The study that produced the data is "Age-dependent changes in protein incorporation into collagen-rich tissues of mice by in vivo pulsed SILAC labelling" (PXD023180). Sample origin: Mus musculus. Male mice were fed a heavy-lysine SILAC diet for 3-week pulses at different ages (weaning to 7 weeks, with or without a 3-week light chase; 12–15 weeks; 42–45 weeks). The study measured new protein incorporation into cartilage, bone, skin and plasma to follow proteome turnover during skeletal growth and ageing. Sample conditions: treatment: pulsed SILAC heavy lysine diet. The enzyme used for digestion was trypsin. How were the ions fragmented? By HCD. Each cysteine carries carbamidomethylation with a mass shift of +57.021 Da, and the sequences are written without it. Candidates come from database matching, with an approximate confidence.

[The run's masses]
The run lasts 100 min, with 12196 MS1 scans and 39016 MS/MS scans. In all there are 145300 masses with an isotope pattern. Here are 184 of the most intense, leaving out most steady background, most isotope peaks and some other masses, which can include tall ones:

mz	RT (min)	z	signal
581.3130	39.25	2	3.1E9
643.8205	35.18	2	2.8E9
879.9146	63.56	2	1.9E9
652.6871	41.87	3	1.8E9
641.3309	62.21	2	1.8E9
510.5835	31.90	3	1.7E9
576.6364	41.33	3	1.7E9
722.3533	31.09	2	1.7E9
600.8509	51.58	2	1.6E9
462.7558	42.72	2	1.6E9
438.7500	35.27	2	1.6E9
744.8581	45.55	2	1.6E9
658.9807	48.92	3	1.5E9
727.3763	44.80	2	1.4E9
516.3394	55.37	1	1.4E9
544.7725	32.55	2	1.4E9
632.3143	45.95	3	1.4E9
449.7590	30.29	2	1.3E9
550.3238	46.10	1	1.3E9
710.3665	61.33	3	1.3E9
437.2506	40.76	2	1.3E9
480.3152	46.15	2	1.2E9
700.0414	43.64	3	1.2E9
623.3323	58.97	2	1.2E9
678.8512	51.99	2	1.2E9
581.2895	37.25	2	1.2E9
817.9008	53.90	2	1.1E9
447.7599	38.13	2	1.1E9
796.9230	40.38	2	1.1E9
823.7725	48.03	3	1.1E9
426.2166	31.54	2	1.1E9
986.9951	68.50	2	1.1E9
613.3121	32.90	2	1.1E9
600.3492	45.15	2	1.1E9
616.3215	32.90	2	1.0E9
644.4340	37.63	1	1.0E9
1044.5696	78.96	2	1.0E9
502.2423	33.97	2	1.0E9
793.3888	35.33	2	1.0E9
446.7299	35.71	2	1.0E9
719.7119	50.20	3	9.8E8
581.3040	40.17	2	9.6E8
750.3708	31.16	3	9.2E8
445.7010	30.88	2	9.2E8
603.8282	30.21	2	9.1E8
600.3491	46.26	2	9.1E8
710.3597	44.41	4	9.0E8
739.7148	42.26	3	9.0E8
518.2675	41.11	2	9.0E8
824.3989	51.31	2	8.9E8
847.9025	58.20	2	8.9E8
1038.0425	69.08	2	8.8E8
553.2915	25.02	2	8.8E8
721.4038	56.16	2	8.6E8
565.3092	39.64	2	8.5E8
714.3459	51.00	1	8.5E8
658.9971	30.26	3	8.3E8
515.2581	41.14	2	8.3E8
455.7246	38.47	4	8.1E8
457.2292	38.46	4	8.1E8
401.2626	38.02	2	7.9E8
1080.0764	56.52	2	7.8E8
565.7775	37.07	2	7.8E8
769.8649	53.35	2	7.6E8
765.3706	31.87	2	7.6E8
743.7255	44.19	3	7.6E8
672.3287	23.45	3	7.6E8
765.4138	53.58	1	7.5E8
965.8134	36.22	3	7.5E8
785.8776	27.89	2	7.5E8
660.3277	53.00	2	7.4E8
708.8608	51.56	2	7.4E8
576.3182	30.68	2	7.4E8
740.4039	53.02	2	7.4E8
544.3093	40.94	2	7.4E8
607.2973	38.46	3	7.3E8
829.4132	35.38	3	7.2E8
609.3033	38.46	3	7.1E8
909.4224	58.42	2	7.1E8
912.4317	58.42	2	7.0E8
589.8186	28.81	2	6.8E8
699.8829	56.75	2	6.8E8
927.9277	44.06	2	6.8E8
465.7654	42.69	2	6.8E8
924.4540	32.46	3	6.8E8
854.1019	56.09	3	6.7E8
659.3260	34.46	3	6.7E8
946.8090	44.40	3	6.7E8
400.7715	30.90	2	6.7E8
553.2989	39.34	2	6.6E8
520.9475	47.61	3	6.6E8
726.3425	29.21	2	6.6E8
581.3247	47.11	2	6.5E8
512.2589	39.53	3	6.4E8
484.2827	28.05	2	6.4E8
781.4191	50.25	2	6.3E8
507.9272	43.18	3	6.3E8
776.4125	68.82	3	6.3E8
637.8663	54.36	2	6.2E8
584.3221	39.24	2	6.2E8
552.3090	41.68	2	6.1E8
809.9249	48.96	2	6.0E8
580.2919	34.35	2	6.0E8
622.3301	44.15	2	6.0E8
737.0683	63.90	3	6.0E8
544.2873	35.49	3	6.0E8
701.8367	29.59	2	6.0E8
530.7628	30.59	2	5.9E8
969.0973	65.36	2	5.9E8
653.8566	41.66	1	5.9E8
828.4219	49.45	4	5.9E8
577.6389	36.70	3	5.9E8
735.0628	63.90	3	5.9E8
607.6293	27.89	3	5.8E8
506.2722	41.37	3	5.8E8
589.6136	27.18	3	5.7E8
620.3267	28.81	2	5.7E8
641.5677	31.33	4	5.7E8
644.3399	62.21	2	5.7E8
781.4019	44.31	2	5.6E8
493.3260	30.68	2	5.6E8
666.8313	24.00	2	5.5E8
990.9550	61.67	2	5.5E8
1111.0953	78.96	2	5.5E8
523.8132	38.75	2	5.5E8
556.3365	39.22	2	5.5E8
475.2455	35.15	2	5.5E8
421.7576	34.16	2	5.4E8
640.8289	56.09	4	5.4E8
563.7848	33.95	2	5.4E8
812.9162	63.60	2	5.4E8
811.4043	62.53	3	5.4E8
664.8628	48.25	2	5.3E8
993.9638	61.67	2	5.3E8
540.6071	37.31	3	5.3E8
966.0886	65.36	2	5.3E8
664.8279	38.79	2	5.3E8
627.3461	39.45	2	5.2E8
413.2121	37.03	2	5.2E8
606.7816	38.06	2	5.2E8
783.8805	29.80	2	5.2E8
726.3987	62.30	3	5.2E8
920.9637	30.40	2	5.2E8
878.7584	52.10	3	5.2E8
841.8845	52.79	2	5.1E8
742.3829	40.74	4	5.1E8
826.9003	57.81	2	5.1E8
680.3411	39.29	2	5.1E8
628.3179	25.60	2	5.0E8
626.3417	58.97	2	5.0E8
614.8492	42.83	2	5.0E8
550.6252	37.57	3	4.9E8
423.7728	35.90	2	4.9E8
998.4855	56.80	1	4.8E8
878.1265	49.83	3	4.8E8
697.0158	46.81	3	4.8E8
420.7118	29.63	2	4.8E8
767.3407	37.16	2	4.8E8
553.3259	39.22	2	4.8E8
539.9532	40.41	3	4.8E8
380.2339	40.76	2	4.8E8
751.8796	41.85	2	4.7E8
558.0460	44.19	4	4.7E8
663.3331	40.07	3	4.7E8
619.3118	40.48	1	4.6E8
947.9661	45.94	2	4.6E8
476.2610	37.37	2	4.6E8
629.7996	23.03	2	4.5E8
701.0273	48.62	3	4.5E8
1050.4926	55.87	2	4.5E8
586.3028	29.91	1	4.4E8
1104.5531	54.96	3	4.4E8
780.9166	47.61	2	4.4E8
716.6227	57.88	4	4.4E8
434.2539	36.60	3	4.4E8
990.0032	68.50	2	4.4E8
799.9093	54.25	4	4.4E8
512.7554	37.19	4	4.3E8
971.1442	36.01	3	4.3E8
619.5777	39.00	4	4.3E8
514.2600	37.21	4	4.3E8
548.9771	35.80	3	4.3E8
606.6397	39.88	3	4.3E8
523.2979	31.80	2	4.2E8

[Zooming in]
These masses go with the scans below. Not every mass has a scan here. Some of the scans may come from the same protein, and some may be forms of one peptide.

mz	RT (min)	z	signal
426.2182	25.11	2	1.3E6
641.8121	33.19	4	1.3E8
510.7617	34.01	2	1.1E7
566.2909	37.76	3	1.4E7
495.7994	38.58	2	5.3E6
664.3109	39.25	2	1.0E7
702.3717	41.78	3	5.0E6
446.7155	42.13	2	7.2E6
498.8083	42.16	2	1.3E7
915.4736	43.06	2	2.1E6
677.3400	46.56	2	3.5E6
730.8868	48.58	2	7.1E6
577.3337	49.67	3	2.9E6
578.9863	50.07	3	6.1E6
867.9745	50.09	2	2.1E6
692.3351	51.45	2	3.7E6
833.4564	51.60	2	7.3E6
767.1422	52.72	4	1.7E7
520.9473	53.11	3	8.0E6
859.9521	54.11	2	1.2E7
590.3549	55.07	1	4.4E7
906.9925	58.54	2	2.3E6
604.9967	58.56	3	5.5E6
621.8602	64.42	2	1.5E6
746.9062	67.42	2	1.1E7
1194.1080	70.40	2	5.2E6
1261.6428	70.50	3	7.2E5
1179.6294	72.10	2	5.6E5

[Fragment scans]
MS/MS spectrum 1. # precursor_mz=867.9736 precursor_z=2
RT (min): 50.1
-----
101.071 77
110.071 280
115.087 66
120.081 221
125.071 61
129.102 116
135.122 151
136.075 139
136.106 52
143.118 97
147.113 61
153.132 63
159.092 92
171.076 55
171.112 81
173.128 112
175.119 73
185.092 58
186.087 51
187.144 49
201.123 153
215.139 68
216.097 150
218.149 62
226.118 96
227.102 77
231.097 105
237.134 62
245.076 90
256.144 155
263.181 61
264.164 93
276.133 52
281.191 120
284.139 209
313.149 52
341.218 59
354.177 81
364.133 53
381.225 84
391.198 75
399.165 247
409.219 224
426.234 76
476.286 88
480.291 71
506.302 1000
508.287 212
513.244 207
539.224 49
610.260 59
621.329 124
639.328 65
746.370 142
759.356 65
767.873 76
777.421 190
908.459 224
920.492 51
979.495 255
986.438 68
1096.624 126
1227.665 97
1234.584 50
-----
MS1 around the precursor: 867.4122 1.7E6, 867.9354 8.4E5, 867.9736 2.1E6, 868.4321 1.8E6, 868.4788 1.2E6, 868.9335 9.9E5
Matches: {"ASIHVMPDTPEILLAK": "90%"}
Source protein: Nebulin (Neb, A0A571BF58)
Peak identities:
- 110.07: imm. H
- 129.10: y1-H2O
- 147.11: y1
- 201.12: y2-NH3
- 218.15: y2
- 381.23: a4
- 409.22: b4
- 480.29: a5
- 508.29: b5
- 639.33: b6
- 1096.62: y10
- 1227.67: y11

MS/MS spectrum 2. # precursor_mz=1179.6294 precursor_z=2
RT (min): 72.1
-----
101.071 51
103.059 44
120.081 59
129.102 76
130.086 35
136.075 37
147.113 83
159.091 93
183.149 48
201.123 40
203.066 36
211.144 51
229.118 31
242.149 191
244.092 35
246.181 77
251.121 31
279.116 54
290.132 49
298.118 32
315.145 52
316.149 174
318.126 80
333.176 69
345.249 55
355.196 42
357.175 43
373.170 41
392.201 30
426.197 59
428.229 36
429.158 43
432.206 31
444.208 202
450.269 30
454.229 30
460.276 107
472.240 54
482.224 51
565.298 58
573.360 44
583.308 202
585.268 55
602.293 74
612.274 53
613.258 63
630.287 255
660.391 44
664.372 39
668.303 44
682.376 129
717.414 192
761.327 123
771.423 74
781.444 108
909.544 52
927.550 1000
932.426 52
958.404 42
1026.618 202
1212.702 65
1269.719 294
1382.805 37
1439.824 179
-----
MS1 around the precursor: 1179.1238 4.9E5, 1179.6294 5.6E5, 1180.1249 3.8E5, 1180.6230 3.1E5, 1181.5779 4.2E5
Matches: {"SDLQWMRGIGWVPIGSLDVVK picked at isotope +2": "99%"}
Source protein: Nebulin (Neb, A0A571BF58)
Peak identities:
- 101.07: imm. Q
- 129.10: y1-H2O
- 130.09: y1-NH3
- 147.11: y1
- 159.09: imm. W
- 183.15: int(PI-CO)
- 201.12: int(SL)
- 203.07: b2
- 211.14: int(PI)
- 229.12: int(DL)
- 242.15: int(LQ)
- 246.18: y2
- 290.13: int(WM-CO)
- 315.15: int(QW)
- 316.15: b3
- 318.13: int(WM)
- 345.25: y3
- 355.20: int(PIGS)
- 357.18: int(DLQ)
- 373.17: int(GSLD)
- 426.20: b4-H2O
- 428.23: int(LQW)
- 444.21: b4
- 460.28: y4
- 573.36: y5
- 583.31: int(PIGSLD)
- 602.29: a5
- 612.27: b5-H2O
- 613.26: b5-NH3
- 630.29: b5
- 660.39: y6
- 717.41: y7
- 761.33: b6
- 909.54: y9-H2O
- 927.55: y9
- 1026.62: y10
- 1212.70: y11
- 1269.72: y12
- 1382.81: y13
- 1439.82: y14

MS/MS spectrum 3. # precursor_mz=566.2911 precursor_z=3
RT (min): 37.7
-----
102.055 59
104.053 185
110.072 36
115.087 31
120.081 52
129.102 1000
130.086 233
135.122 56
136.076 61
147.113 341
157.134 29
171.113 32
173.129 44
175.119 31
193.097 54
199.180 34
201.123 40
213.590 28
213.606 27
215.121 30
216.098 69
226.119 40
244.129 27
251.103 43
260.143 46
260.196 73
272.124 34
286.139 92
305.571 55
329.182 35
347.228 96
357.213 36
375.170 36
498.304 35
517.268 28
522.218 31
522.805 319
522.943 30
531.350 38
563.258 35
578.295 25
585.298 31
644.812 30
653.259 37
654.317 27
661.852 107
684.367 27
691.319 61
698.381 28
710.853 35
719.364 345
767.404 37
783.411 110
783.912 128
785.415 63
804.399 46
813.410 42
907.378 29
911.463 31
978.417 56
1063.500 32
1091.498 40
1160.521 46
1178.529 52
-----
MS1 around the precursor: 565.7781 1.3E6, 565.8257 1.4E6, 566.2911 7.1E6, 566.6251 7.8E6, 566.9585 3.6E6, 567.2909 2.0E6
Matches: {"MKDYDLREDAISIK": "99%"}
Source protein: Nebulin (Neb, A0A571BF58)
Peak identities:
- 102.06: imm. E
- 104.05: imm. M
- 129.10: y1-H2O
- 130.09: y1-NH3
- 136.08: imm. Y
- 147.11: y1
- 173.13: int(IS-CO)
- 201.12: int(IS)
- 244.13: int(KD)
- 260.14: b2
- 260.20: y2
- 347.23: y3
- 375.17: b3
- 522.22: int(KDYD)
- 522.81: y9(2+)
- 531.35: y5
- 653.26: b5
- 661.85: y11(2+)
- 710.85: y12-NH3(2+)
- 719.36: y12(2+)
- 783.41: y13(2+)
- 783.91: y13(2+) isotope

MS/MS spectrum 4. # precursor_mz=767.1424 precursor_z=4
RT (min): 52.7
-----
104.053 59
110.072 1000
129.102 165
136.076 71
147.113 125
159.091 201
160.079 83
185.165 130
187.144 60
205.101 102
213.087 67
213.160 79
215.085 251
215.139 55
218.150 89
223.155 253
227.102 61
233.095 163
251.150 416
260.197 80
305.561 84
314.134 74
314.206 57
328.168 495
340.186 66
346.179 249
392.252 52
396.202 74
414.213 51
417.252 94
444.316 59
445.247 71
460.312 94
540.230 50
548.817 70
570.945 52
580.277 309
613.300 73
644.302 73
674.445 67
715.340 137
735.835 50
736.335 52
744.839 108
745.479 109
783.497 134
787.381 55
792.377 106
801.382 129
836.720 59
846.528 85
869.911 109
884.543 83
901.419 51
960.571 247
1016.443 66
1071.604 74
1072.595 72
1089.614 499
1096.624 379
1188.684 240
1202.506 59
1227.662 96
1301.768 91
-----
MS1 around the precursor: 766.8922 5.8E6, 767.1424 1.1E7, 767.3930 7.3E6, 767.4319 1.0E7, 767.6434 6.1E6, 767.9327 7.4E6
Matches: {"HLYTEAWDADKASIHVMPDTPEILLAK picked at isotope +1": "99%"}
Source protein: Nebulin (Neb, A0A571BF58)
Peak identities:
- 104.05: imm. M
- 110.07: imm. H
- 129.10: y1-H2O
- 136.08: imm. Y
- 147.11: y1
- 159.09: imm. W
- 213.09: int(PD)
- 218.15: y2
- 223.16: a2
- 227.10: int(PE)
- 251.15: b2
- 314.13: int(PDT)
- 314.21: y3-NH3
- 328.17: int(VMP)
- 340.19: int(PEI)
- 392.25: y7(2+)
- 396.20: b3-H2O
- 414.21: b3
- 444.32: y4
- 540.23: int(PDTPE)
- 548.82: y10(2+)
- 580.28: b15(3+)
- 613.30: b16(3+)
- 644.30: b5
- 715.34: b6
- 735.84: b13-H2O(2+)
- 736.34: b13-H2O(2+) isotope
- 744.84: b13(2+)
- 783.50: y7
- 792.38: b14-H2O(2+)
- 801.38: b14(2+)
- 836.72: b22(3+)
- 869.91: b15(2+)
- 884.54: y8
- 901.42: b7
- 1016.44: b8
- 1096.62: y10
- 1202.51: b10
- 1227.66: y11

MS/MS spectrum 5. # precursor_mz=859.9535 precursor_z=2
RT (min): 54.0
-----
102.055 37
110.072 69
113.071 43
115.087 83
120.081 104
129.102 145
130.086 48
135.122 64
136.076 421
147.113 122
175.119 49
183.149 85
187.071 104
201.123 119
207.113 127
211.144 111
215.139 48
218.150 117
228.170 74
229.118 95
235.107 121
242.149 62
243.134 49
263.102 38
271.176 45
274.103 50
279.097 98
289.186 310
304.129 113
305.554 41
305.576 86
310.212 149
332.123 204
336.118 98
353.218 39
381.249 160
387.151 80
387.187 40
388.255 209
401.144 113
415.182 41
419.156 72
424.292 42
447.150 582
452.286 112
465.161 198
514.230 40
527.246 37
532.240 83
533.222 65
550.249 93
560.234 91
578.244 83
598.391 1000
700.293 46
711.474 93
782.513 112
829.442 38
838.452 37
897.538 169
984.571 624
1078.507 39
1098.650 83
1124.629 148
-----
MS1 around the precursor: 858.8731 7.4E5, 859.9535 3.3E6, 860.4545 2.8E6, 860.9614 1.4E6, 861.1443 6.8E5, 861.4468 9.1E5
Matches: {"EGYDLRSDAIPIVAAK picked at isotope +1": "90%"}
Source protein: Nebulin (Neb, A0A571BF58)
Peak identities:
- 102.06: a1
- 129.10: y1-H2O
- 130.09: y1-NH3
- 136.08: imm. Y
- 147.11: y1
- 183.15: int(IP-CO)
- 187.07: b2
- 201.12: y2-NH3
- 211.14: int(IP)
- 218.15: y2
- 229.12: int(DL)
- 242.15: int(VAA)
- 271.18: y3-H2O
- 274.10: int(SDA)
- 279.10: int(YD)
- 289.19: y3
- 310.21: int(PIV)
- 332.12: b3-H2O
- 336.12: int(GYD)
- 381.25: int(PIVA)
- 387.19: int(SDAI)
- 388.26: y4
- 447.15: b4-H2O
- 452.29: int(PIVAA)
- 465.16: b4
- 550.25: a5
- 560.23: b5-H2O
- 578.24: b5
- 598.39: y6
- 711.47: y7
- 782.51: y8
- 897.54: y9
- 984.57: y10

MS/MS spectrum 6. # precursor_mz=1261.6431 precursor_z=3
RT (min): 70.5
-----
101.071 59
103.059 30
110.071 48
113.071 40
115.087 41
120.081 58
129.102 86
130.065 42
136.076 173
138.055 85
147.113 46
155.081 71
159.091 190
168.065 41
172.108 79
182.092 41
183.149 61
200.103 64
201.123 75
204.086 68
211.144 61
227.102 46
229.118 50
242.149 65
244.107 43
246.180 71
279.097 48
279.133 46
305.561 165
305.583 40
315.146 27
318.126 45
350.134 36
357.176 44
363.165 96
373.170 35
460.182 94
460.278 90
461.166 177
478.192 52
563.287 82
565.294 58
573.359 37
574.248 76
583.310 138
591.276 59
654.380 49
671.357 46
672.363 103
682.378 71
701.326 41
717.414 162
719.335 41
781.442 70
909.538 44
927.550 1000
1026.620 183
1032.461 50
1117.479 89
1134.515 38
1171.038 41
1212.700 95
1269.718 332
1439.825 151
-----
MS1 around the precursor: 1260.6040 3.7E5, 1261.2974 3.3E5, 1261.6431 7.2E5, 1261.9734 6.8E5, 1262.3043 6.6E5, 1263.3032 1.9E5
Matches: {"QAYDLQSDNVYKSDLQWMRGIGWVPIGSLDVVK picked at isotope +2": "98%"}
Source protein: Nebulin (Neb, A0A571BF58)
Peak identities:
- 101.07: a1
- 129.10: y1-H2O
- 136.08: imm. Y
- 147.11: y1
- 159.09: imm. W
- 172.11: a2
- 182.09: b2-H2O
- 183.15: int(PI-CO)
- 200.10: b2
- 201.12: int(SL)
- 211.14: int(PI)
- 229.12: int(DL)
- 242.15: int(LQ)
- 244.11: int(GW)
- 246.18: y2
- 279.10: int(YD)
- 315.15: int(QW)
- 318.13: int(WM)
- 350.13: int(AYD)
- 357.18: int(DLQ)
- 363.17: b3
- 373.17: int(GSLD)
- 460.18: b4-H2O
- 460.28: y4
- 461.17: b4-NH3
- 478.19: b4
- 573.36: y5
- 574.25: b5-NH3
- 583.31: int(PIGSLD)
- 591.28: b5
- 701.33: b6-H2O
- 717.41: y7
- 719.34: b6
- 909.54: y9-H2O
- 927.55: y9
- 1026.62: y10
- 1117.48: b10-NH3
- 1212.70: y11
- 1269.72: y12
- 1439.83: y14

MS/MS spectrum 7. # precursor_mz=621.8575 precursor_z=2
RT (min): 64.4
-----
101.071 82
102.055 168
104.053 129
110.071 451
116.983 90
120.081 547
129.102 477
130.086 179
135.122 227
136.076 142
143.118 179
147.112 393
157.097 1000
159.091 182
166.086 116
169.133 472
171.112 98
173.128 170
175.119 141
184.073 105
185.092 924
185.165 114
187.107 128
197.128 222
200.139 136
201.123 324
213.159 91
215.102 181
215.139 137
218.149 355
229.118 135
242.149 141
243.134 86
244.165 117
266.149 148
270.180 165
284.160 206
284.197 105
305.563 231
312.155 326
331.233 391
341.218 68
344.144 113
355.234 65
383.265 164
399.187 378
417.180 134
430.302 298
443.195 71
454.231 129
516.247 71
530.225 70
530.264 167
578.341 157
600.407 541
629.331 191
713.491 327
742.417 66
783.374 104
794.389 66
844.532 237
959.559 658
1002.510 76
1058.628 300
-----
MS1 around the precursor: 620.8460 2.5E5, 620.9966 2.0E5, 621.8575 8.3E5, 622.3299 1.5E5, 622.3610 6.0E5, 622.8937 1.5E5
Matches: {"SPVDMLGIVLAK": "99%"}
Source protein: Nebulin (Neb, A0A571BF58)
Peak identities:
- 104.05: imm. M
- 129.10: y1-H2O
- 130.09: y1-NH3
- 143.12: int(LG-CO)
- 147.11: y1
- 157.10: a2
- 169.13: int(PV-CO)
- 171.11: int(LG)
- 185.09: b2
- 185.17: int(IV-CO)
- 187.11: int(VD-CO)
- 197.13: int(PV)
- 200.14: y2-H2O
- 201.12: y2-NH3
- 213.16: int(IV)
- 215.10: int(VD)
- 218.15: y2
- 266.15: b3-H2O
- 270.18: int(GIV)
- 284.16: b3
- 284.20: int(LGI)
- 312.16: int(PVD)
- 331.23: y3
- 383.27: int(LGIV)
- 399.19: b4
- 417.18: int(DMLG)
- 430.30: y4
- 443.20: int(PVDM)
- 530.23: b5
- 578.34: y11(2+)
- 600.41: y6
- 713.49: y7
- 844.53: y8
- 959.56: y9
- 1058.63: y10

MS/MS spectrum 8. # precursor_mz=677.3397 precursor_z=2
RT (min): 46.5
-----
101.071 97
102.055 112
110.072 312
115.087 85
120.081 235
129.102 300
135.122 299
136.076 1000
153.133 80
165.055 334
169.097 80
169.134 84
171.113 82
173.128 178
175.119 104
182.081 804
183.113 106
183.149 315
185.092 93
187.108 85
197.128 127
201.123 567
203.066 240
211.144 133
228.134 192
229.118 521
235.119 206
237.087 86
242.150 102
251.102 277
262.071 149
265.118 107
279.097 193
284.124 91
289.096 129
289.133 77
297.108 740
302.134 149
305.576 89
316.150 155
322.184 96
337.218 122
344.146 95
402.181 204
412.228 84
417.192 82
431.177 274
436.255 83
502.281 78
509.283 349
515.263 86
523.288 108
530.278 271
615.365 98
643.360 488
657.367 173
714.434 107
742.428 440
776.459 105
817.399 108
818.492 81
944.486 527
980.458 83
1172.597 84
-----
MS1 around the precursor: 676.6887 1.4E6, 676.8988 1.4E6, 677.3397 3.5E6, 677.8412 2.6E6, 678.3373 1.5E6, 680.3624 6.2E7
Matches: {"KCQILVSDIDY": "99%"}
Source protein: Nebulin (Neb, A0A571BF58)
Peak identities:
- 101.07: imm. Q
- 136.08: imm. Y
- 182.08: y1
- 279.10: y2-H2O
- 284.12: int(VSD-H2O)
- 289.13: b2
- 297.11: y2
- 302.13: int(VSD)
- 316.15: int(SDI)
- 322.18: b5(2+)
- 344.15: int(DID)
- 402.18: int(CQI)
- 417.19: b3
- 431.18: int(SDID)
- 502.28: a4
- 515.26: int(CQIL)
- 530.28: b4
- 615.37: a5
- 643.36: b5
- 714.43: a6
- 742.43: b6
- 944.49: b8
- 1172.60: b10

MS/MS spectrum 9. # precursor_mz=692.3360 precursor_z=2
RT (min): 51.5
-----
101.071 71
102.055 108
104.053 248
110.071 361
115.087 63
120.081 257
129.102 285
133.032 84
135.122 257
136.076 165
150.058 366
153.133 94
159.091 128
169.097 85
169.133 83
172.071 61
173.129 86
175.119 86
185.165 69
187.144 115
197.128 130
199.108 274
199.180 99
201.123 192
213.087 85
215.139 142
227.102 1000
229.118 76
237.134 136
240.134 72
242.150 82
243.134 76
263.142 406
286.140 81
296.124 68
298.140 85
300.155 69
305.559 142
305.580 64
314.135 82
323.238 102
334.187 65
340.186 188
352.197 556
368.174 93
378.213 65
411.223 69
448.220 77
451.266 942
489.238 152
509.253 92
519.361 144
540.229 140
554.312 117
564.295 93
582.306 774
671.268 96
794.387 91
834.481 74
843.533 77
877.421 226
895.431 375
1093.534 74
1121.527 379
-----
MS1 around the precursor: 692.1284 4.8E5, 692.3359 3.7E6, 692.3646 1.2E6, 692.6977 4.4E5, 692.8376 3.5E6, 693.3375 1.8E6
Matches: {"TIHVMPDTPEIM": "99%"}
Source protein: Nebulin (Neb, A0A571BF58)
Peak identities:
- 102.06: imm. E
- 104.05: imm. M
- 110.07: imm. H
- 150.06: y1
- 187.14: a2
- 197.13: b2-H2O
- 199.11: int(TP)
- 213.09: int(PD)
- 215.14: b2
- 227.10: int(PE)
- 237.13: int(HV)
- 243.13: int(EI)
- 263.14: y2
- 296.12: int(PDT-H2O)
- 314.14: int(PDT)
- 334.19: b3-H2O
- 340.19: b6(2+)
- 352.20: b3
- 368.17: int(HVM)
- 448.22: b8(2+)
- 451.27: b4
- 489.24: y4
- 540.23: int(PDTPE)
- 554.31: a5
- 564.30: b5-H2O
- 582.31: b5
- 794.39: b7
- 877.42: b8-H2O
- 895.43: b8
- 1093.53: a10
- 1121.53: b10

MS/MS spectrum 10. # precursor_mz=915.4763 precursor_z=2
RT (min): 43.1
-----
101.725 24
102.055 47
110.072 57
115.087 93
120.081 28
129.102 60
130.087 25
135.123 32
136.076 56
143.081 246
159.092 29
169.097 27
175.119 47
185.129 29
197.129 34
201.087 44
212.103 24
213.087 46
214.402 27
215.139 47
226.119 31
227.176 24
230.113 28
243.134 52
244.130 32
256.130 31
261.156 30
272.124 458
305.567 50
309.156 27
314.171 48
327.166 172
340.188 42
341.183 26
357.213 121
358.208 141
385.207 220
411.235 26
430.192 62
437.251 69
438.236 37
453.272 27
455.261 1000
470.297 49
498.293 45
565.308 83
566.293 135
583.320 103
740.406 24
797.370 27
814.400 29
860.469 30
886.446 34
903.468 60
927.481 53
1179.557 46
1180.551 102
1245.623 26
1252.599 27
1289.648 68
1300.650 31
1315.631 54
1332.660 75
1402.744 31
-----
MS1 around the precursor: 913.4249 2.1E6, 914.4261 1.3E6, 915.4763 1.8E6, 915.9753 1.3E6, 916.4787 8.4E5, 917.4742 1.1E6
Matches: {"AAEILSDNIYR[+0.9840]QPPNK": "90%"}
Source protein: Nebulin (Neb, A0A571BF58)
Peak identities:
- 102.06: imm. E
- 115.09: a2
- 129.10: y1-H2O
- 130.09: y1-NH3
- 136.08: imm. Y
- 143.08: b2
- 201.09: int(AE)
- 212.10: int(PN)
- 215.14: int(EI-CO)
- 226.12: int(QP)
- 227.18: int(IL)
- 243.13: int(EI)
- 244.13: a3
- 261.16: y2
- 272.12: b3
- 309.16: int(PPN)
- 314.17: int(AEI)
- 341.18: y3-NH3
- 357.21: a4
- 358.21: y3
- 385.21: b4
- 430.19: int(LSDN)
- 437.25: y4-H2O
- 438.24: y4-NH3
- 455.26: y4
- 470.30: a5
- 498.29: b5
- 566.29: y5-NH3
- 583.32: y5
- 740.41: y6
- 797.37: b8-NH3
- 814.40: b8
- 886.45: y7-NH3
- 903.47: y7
- 927.48: b9
- 1245.62: y10
- 1315.63: y11-NH3
- 1332.66: y11

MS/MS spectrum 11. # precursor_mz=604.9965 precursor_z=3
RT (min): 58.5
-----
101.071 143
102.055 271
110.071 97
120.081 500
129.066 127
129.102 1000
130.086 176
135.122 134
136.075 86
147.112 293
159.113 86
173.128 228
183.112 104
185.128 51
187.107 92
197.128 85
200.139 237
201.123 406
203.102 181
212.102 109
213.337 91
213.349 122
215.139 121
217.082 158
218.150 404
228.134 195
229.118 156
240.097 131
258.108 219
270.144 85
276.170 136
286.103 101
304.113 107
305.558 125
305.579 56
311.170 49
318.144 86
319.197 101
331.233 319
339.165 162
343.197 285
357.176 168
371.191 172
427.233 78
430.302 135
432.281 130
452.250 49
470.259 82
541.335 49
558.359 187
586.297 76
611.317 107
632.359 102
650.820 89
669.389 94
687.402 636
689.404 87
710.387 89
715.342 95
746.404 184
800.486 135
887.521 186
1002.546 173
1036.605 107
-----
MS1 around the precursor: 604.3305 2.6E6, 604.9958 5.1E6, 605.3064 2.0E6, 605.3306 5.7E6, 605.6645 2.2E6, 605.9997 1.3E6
Matches: {"FKFTSVTDSLEQVLAK": "99%"}
Source protein: Nebulin (Neb, A0A571BF58)
Peak identities:
- 101.07: imm. Q
- 102.06: imm. E
- 120.08: imm. F
- 129.10: y1-H2O
- 130.09: y1-NH3
- 147.11: y1
- 200.14: y2-H2O
- 201.12: y2-NH3
- 218.15: y2
- 276.17: b2
- 286.10: int(TDS-H2O)
- 304.11: int(TDS)
- 331.23: y3
- 339.17: int(EQV-H2O)
- 357.18: int(EQV)
- 371.19: int(LEQ)
- 430.30: y4
- 470.26: int(LEQV)
- 541.34: y5-NH3
- 558.36: y5
- 611.32: b5
- 669.39: y6-H2O
- 687.40: y6
- 710.39: b6
- 800.49: y7
- 887.52: y8
- 1002.55: y9

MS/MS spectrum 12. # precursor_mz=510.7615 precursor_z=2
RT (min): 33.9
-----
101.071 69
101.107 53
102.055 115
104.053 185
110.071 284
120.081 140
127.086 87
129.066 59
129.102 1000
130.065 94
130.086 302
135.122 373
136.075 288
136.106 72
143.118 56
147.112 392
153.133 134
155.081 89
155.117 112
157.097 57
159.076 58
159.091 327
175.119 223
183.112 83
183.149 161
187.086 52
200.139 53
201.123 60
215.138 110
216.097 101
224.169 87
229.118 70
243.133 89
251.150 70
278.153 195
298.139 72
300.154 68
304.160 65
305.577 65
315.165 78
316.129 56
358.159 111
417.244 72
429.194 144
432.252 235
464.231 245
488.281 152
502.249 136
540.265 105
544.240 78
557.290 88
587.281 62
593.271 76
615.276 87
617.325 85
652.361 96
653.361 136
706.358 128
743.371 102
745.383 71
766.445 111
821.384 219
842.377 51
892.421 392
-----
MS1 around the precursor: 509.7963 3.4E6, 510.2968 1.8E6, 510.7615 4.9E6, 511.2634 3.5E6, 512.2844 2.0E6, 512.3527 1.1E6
Matches: {"KADLEWMK": "99%"}
Source protein: Nebulin (Neb, A0A571BF58)
Peak identities:
- 101.11: a1
- 102.06: imm. E
- 104.05: imm. M
- 129.10: y1-H2O
- 130.09: y1-NH3
- 147.11: y1
- 159.09: imm. W
- 183.11: b2-NH3
- 200.14: b2
- 278.15: y2
- 298.14: b3-NH3
- 300.15: int(ADL)
- 315.17: b3
- 358.16: int(DLE)
- 429.19: b7-NH3(2+)
- 464.23: y3
- 502.25: p-NH3(2+)
- 540.27: b5-NH3
- 544.24: int(DLEW)
- 557.29: b5
- 593.27: y4
- 706.36: y5
- 743.37: b6
- 821.38: y6
- 892.42: y7

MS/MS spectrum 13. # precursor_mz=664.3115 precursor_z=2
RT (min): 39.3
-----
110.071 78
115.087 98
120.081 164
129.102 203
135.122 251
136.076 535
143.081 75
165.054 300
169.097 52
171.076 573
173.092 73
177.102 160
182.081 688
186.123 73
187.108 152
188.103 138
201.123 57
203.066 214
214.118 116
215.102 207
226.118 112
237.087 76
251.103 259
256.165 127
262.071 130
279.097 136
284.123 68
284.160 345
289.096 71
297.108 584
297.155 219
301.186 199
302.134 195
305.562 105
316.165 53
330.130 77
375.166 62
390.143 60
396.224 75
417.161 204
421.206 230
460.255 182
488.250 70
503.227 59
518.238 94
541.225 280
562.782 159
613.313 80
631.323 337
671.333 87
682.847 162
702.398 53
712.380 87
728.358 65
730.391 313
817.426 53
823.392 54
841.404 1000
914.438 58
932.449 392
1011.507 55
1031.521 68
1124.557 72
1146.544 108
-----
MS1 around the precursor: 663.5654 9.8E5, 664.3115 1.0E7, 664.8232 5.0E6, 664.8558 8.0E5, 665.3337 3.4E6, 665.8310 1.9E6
Matches: {"KCQTLVSDVDY": "99%"}
Source protein: Nebulin (Neb, A0A571BF58)
Peak identities:
- 136.08: imm. Y
- 182.08: y1
- 279.10: y2-H2O
- 284.12: int(VSD-H2O)
- 297.11: y2
- 302.13: int(VSD)
- 316.17: b5(2+)
- 330.13: int(DVD)
- 390.14: int(CQT)
- 417.16: int(SDVD)
- 503.23: int(CQTL)
- 518.24: b4
- 613.31: b5-H2O
- 631.32: b5
- 702.40: a6
- 712.38: b6-H2O
- 730.39: b6
- 817.43: b7
- 914.44: b8-H2O
- 932.45: b8
- 1031.52: b9
- 1146.54: b10

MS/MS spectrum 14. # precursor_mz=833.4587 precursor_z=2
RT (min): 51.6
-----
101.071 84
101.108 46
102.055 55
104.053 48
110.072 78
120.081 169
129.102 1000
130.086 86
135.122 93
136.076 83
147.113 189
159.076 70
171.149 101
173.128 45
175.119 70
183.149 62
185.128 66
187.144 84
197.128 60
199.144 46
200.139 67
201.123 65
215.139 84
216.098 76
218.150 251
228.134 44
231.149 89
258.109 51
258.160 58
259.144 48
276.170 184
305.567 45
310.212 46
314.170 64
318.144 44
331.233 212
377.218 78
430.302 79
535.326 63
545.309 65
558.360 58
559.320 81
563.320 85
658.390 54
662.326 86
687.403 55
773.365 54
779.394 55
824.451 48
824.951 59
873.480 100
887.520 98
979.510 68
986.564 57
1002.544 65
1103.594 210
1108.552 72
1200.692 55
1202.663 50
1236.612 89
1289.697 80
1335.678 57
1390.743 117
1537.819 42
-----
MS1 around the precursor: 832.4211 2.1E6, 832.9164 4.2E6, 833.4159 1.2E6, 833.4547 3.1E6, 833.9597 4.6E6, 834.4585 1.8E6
Relative to scan 11, the neutral mass is about 147.06 Da lighter. Recurring here: scan 11's y1, y2, y3, y4, y5, y6, y8 and y9. Shifted by that mass: that scan's b6 to 563.32 (b5 here).
Matches: {"KFTSVTDSLEQVLAK": "99%"}
Source protein: Nebulin (Neb, A0A571BF58)
Peak identities:
- 101.07: imm. Q
- 101.11: a1
- 102.06: imm. E
- 120.08: imm. F
- 129.10: y1-H2O
- 130.09: y1-NH3
- 147.11: y1
- 185.13: int(LA)
- 200.14: y2-H2O
- 201.12: y2-NH3
- 218.15: y2
- 228.13: int(QV)
- 258.11: int(EQ)
- 258.16: b2-H2O
- 259.14: b2-NH3
- 276.17: b2
- 331.23: y3
- 377.22: b3
- 430.30: y4
- 535.33: a5
- 545.31: b5-H2O
- 558.36: y5
- 563.32: b5
- 687.40: y6
- 779.39: b7
- 824.45: p-H2O(2+)
- 824.95: p-H2O(2+) isotope
- 887.52: y8
- 979.51: b9
- 1002.54: y9
- 1103.59: y10
- 1108.55: b10
- 1202.66: y11
- 1236.61: b11
- 1289.70: y12
- 1335.68: b12
- 1390.74: y13
- 1537.82: y14

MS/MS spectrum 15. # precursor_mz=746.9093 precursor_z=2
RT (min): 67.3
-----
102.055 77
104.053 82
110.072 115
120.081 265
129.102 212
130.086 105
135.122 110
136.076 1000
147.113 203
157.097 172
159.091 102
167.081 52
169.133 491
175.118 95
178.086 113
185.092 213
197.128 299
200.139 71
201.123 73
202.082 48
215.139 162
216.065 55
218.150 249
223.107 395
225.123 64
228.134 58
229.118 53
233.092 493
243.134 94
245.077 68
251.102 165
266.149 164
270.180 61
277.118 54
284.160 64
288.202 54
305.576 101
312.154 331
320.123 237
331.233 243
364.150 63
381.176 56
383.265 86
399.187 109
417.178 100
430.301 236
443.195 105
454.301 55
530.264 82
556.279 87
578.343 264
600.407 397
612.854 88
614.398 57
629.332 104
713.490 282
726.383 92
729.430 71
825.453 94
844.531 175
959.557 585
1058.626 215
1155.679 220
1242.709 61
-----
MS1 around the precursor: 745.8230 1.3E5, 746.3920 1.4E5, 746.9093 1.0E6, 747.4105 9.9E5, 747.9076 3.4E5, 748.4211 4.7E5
Relative to scan 7, this peptide measures about 250.10 Da heavier. Shared peaks include that scan's y3, y4, y6, y7, y8, y9, y10 and y11(2+).
Matches: {"YSSPVDMLGIVLAK": "99%"}
Source protein: Nebulin (Neb, A0A571BF58)
Peak identities:
- 104.05: imm. M
- 129.10: y1-H2O
- 130.09: y1-NH3
- 136.08: imm. Y
- 147.11: y1
- 157.10: int(SP-CO)
- 167.08: int(SP-H2O)
- 169.13: int(PV-CO)
- 185.09: int(SP)
- 197.13: int(PV)
- 200.14: y2-H2O
- 201.12: y2-NH3
- 218.15: y2
- 223.11: a2
- 233.09: b2-H2O
- 251.10: b2
- 266.15: int(SPV-H2O)
- 270.18: int(GIV)
- 284.16: int(SPV)
- 312.15: int(PVD)
- 320.12: b3-H2O
- 331.23: y3
- 383.27: int(LGIV)
- 399.19: int(SPVD)
- 417.18: b4-H2O
- 430.30: y4
- 443.20: int(PVDM)
- 556.28: int(PVDML)
- 578.34: y11(2+)
- 600.41: y6
- 612.85: y12-H2O(2+)
- 713.49: y7
- 844.53: y8
- 959.56: y9
- 1058.63: y10
- 1155.68: y11
- 1242.71: y12

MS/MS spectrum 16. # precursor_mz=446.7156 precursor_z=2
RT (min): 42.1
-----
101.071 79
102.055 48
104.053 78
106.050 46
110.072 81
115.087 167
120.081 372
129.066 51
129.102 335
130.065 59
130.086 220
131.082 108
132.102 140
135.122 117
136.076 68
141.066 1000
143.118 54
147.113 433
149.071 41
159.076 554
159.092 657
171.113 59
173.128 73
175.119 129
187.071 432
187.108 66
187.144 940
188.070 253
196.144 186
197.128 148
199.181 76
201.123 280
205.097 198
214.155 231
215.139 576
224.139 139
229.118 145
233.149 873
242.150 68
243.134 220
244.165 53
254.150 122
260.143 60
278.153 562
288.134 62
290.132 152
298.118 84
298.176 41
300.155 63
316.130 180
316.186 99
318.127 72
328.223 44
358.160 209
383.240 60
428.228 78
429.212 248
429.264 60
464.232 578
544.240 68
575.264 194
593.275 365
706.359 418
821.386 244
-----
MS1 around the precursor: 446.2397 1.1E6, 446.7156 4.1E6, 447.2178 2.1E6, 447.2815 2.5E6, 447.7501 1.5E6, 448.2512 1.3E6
Compared with scan 12, the neutral mass is about 128.09 Da lighter. Shared peaks include that scan's y1, y2, y3, y4, y5 and y6. Moved by the same mass: scan 12's b3 to 187.07 (b2 here).
Matches: {"ADLEWMK": "99%"}
Source protein: Nebulin (Neb, A0A571BF58)
Peak identities:
- 102.06: imm. E
- 104.05: imm. M
- 129.10: y1-H2O
- 130.09: y1-NH3
- 147.11: y1
- 159.08: a2
- 159.09: imm. W
- 187.07: b2
- 260.14: y2-H2O
- 278.15: y2
- 288.13: y4-H2O(2+)
- 300.16: b3
- 358.16: int(DLE)
- 429.21: int(LEW)
- 464.23: y3
- 544.24: int(DLEW)
- 575.26: y4-H2O
- 593.28: y4
- 706.36: y5
- 821.39: y6

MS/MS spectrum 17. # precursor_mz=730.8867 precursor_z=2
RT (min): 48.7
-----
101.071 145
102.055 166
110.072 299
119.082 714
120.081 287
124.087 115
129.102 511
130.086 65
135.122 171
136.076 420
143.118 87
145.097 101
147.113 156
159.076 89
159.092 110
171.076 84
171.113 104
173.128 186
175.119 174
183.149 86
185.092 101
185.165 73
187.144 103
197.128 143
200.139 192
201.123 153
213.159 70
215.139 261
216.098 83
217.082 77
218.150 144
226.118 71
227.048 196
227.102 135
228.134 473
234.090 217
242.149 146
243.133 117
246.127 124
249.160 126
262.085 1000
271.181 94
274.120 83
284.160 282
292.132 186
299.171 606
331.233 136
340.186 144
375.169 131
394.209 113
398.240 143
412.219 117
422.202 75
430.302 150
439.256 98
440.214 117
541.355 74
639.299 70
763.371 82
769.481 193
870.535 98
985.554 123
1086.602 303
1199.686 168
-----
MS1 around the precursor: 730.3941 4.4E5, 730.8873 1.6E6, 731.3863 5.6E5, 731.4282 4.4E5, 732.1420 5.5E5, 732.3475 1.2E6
Matches: {"TCITDTPEIVLAK": "99%"}
Source protein: Nebulin (Neb, A0A571BF58)
Peak identities:
- 102.06: imm. E
- 129.10: y1-H2O
- 130.09: y1-NH3
- 147.11: y1
- 200.14: y2-H2O
- 201.12: y2-NH3
- 218.15: y2
- 234.09: a2
- 262.09: b2
- 331.23: y3
- 340.19: int(PEI)
- 375.17: b3
- 430.30: y4
- 439.26: int(PEIV)
- 769.48: y7
- 870.54: y8
- 985.55: y9
- 1086.60: y10
- 1199.69: y11

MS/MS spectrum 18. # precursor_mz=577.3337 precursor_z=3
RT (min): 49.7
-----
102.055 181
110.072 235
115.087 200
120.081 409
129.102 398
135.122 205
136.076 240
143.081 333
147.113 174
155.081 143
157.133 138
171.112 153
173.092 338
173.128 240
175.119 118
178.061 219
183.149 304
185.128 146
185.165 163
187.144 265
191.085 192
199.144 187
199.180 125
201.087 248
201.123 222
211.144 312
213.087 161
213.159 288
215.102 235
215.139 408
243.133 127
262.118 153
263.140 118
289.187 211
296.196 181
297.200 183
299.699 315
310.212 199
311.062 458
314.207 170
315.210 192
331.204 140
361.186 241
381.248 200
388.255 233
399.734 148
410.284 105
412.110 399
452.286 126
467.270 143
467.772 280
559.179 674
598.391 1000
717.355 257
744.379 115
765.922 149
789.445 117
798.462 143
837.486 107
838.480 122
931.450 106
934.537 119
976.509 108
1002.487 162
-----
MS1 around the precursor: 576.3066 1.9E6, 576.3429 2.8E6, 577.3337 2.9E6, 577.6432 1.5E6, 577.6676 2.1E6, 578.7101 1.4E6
Matches: {"KGYDLR[+0.9840]VDAIPIVAAK": "25%"}
Source protein: Nebulin (Neb, A0A571BF58), if the peptide is right
Peak identities:
- 129.10: y1-H2O
- 136.08: imm. Y
- 147.11: y1
- 201.12: y2-NH3
- 289.19: y3
- 299.70: y6(2+)
- 310.21: int(PIV)
- 381.25: int(PIVA)
- 388.26: y4
- 452.29: int(PIVAA)
- 598.39: y6
- 717.36: b6-NH3
- 931.45: b8-NH3
- 1002.49: b9-NH3

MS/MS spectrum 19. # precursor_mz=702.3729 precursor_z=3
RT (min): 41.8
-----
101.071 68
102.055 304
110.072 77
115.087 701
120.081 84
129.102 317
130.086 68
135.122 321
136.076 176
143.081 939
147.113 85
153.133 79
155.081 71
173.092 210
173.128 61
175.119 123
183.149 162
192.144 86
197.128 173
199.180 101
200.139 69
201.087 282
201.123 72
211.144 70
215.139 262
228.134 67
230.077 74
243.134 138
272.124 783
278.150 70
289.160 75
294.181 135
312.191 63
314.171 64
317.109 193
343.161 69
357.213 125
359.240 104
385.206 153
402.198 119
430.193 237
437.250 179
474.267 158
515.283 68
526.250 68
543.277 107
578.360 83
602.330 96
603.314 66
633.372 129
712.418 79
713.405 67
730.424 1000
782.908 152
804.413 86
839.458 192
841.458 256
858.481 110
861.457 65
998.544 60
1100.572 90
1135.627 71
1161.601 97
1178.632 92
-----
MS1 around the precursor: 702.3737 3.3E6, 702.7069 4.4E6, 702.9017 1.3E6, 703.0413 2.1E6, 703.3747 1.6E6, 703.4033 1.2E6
Compared with scan 10, the neutral mass is about 275.16 Da heavier. Shared peaks include scan 10's b2, b3 and b4. Moved by the same mass: that scan's y3 to 633.37 (y5 here), y4 to 730.42 (y6 here), y5 to 858.48 (y7 here), y7 to 1178.63 (y9 here).
Matches: {"AAEILSDNIYR[+0.9840]QPPNKFK": "90%"}
Source protein: Nebulin (Neb, A0A571BF58)
Peak identities:
- 101.07: imm. Q
- 102.06: imm. E
- 115.09: a2
- 120.08: imm. F
- 129.10: y1-H2O
- 130.09: y1-NH3
- 136.08: imm. Y
- 143.08: b2
- 147.11: y1
- 173.09: int(AE-CO)
- 173.13: int(LS-CO)
- 200.14: int(NI-CO)
- 201.09: int(AE)
- 201.12: int(LS)
- 215.14: int(EI-CO)
- 228.13: int(NI)
- 230.08: int(DN)
- 243.13: int(EI)
- 272.12: b3
- 294.18: y2
- 314.17: int(AEI)
- 317.11: int(SDN)
- 343.16: int(DNI)
- 357.21: a4
- 385.21: b4
- 430.19: int(LSDN)
- 437.25: int(PPNK)
- 633.37: y5
- 713.41: y6-NH3
- 730.42: y6
- 804.41: y13(2+)
- 841.46: y7-NH3
- 858.48: y7
- 998.54: y8-NH3
- 1161.60: y9-NH3
- 1178.63: y9

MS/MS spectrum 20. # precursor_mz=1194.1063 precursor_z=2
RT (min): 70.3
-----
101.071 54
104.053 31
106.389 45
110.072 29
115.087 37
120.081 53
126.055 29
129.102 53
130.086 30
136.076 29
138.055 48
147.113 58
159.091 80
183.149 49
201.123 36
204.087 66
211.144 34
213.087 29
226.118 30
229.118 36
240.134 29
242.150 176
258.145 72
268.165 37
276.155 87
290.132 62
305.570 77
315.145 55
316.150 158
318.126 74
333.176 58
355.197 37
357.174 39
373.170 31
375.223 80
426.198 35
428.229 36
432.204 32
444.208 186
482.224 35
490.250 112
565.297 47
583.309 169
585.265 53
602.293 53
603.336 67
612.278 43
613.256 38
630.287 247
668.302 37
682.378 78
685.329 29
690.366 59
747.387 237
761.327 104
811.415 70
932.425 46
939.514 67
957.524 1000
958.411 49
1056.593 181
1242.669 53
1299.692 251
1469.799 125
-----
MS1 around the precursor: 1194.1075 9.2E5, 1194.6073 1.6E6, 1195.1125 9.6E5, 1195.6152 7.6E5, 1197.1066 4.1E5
Matches: {"SDLQWMRGIGWVPIGSLDVEK picked at isotope +1": "90%"}
Source protein: Nebulin (Neb, A0A571BF58)
Peak identities:
- 101.07: imm. Q
- 104.05: imm. M
- 129.10: y1-H2O
- 130.09: y1-NH3
- 147.11: y1
- 159.09: imm. W
- 183.15: int(PI-CO)
- 201.12: int(SL)
- 211.14: int(PI)
- 229.12: int(DL)
- 242.15: int(LQ)
- 258.15: y2-H2O
- 268.17: int(PIG)
- 276.16: y2
- 290.13: int(WM-CO)
- 315.15: int(QW)
- 316.15: b3
- 318.13: int(WM)
- 355.20: int(PIGS)
- 357.17: int(DLQ)
- 373.17: int(GSLD)
- 375.22: y3
- 426.20: b4-H2O
- 428.23: int(LQW)
- 444.21: b4
- 490.25: y4
- 583.31: int(PIGSLD)
- 602.29: a5
- 603.34: y5
- 612.28: b5-H2O
- 613.26: b5-NH3
- 630.29: b5
- 690.37: y6
- 747.39: y7
- 761.33: b6
- 811.42: b14-H2O(2+)
- 939.51: y9-H2O
- 957.52: y9
- 1056.59: y10
- 1242.67: y11
- 1299.69: y12
- 1469.80: y14

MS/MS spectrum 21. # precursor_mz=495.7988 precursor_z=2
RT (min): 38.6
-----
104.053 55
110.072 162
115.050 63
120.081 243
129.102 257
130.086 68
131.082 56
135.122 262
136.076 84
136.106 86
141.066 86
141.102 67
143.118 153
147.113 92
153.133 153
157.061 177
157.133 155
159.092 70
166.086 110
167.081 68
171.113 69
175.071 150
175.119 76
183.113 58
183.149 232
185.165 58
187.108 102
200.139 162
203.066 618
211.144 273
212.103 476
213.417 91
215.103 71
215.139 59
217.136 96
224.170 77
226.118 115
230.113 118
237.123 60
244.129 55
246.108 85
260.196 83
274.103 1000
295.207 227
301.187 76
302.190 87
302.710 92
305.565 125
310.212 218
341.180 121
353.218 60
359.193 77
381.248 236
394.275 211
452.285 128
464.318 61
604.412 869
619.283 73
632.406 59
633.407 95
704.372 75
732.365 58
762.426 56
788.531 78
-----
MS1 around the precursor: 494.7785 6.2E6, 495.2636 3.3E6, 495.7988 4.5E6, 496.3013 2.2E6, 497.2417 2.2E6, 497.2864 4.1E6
Matches: {"SDAIPIVAAK[+6.0201]": "99%"}
Source protein: Nebulin (Neb, A0A571BF58)
Peak identities:
- 135.12: y1-H2O
- 136.11: y1-NH3
- 153.13: y1
- 175.07: a2
- 203.07: b2
- 224.17: y2
- 246.11: a3
- 274.10: b3
- 295.21: y3
- 302.71: y6(2+)
- 310.21: int(PIV)
- 381.25: int(PIVA)
- 394.28: y4
- 452.29: y9(2+)
- 604.41: y6
- 788.53: y8

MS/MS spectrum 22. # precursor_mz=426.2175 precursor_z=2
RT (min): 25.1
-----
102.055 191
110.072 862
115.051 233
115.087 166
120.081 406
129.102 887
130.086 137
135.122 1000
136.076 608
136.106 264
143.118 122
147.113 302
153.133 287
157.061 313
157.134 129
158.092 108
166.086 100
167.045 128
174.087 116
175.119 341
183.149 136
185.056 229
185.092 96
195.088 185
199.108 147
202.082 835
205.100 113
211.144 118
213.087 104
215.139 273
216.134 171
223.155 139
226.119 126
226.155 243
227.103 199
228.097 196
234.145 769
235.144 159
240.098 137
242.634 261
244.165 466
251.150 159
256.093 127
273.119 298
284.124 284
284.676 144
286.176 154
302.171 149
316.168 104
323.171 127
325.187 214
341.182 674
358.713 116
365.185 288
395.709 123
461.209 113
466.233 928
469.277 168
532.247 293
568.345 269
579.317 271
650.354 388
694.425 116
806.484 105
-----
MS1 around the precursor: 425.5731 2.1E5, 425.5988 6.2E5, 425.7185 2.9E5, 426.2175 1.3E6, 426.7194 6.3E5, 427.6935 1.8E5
Matches: {"SNAITMSK": "99%"}
Source protein: Nebulin (Neb, A0A571BF58)
Peak identities:
- 129.10: y1-H2O
- 130.09: y1-NH3
- 147.11: y1
- 174.09: a2
- 185.06: b2-NH3
- 202.08: b2
- 216.13: y2-H2O
- 234.15: y2
- 256.09: b3-NH3
- 273.12: b3
- 286.18: int(AIT)
- 365.19: y3
- 466.23: y4
- 579.32: y5
- 650.35: y6

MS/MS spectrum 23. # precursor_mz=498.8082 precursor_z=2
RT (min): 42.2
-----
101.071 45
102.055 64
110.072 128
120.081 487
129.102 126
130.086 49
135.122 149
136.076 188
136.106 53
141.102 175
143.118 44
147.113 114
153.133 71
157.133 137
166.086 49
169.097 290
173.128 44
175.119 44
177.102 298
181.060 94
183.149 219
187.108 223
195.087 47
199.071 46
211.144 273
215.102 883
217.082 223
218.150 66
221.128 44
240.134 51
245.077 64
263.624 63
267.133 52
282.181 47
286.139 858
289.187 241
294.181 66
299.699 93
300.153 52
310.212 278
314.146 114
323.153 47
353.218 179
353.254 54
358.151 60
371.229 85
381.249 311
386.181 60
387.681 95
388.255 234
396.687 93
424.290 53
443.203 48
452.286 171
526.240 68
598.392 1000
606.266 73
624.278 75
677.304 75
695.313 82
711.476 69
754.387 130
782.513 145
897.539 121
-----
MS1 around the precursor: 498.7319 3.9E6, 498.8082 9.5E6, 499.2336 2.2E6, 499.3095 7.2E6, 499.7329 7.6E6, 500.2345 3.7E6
Matches: {"VDAIPIVAAK": "99%"}
Source protein: Nebulin (Neb, A0A571BF58)
Peak identities:
- 129.10: y1-H2O
- 130.09: y1-NH3
- 147.11: y1
- 183.15: int(IP-CO)
- 187.11: a2
- 211.14: int(IP)
- 215.10: b2
- 218.15: y2
- 282.18: int(AIP)
- 286.14: b3
- 289.19: y3
- 299.70: y6(2+)
- 300.15: int(DAI)
- 310.21: int(PIV)
- 371.23: y4-NH3
- 381.25: int(PIVA)
- 388.26: y4
- 452.29: int(PIVAA)
- 598.39: y6
- 711.48: y7
- 782.51: y8
- 897.54: y9

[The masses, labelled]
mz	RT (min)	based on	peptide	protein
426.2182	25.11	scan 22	SNAITMSK	Neb
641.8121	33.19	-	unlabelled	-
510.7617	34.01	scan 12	KADLEWMK	Neb
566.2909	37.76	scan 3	MKDYDLREDAISIK	Neb
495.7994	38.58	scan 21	SDAIPIVAAK[+6.0201]	Neb
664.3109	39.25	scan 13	KCQTLVSDVDY	Neb
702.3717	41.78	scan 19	AAEILSDNIYR[+0.9840]QPPNKFK	Neb
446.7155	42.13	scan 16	ADLEWMK	Neb
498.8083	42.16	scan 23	VDAIPIVAAK	Neb
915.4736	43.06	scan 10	AAEILSDNIYR[+0.9840]QPPNK	Neb
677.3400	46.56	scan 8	KCQILVSDIDY	Neb
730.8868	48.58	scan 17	TCITDTPEIVLAK	Neb
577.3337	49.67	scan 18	KGYDLR[+0.9840]VDAIPIVAAK (only a guess)	Neb, if the peptide is right
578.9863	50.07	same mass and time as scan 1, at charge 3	ASIHVMPDTPEILLAK	Neb
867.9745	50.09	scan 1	ASIHVMPDTPEILLAK	Neb
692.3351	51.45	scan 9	TIHVMPDTPEIM	Neb
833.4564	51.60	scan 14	KFTSVTDSLEQVLAK	Neb
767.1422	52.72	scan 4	HLYTEAWDADKASIHVMPDTPEILLAK picked at isotope +1	Neb
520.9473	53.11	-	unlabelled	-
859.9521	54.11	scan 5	EGYDLRSDAIPIVAAK picked at isotope +1	Neb
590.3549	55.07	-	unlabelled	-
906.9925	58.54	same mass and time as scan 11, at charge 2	FKFTSVTDSLEQVLAK	Neb
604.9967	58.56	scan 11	FKFTSVTDSLEQVLAK	Neb
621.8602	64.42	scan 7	SPVDMLGIVLAK	Neb
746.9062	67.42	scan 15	YSSPVDMLGIVLAK	Neb
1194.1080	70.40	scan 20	SDLQWMRGIGWVPIGSLDVEK picked at isotope +1	Neb
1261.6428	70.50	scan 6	QAYDLQSDNVYKSDLQWMRGIGWVPIGSLDVVK picked at isotope +2	Neb
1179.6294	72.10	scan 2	SDLQWMRGIGWVPIGSLDVVK picked at isotope +2	Neb

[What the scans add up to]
- Scans 1, 2, 3, 4, 5, 6, 7, 8, 9, 10, 11, 12, 13, 14, 15, 16, 17, 19, 20, 21, 22 and 23: 22 peptides of Nebulin (Neb, A0A571BF58). These scans cover residues 2895-2915, 2935-2950, 3012-3021, 3095-3105, 3126-3158, 3162-3179, 3255-3264, 3338-3348, 3492-3507, 3567-3580, 3623-3630, 3700-3711, 3910-3957 and 3977-3990 of its 7523 residues. Scan 18 may belong here too.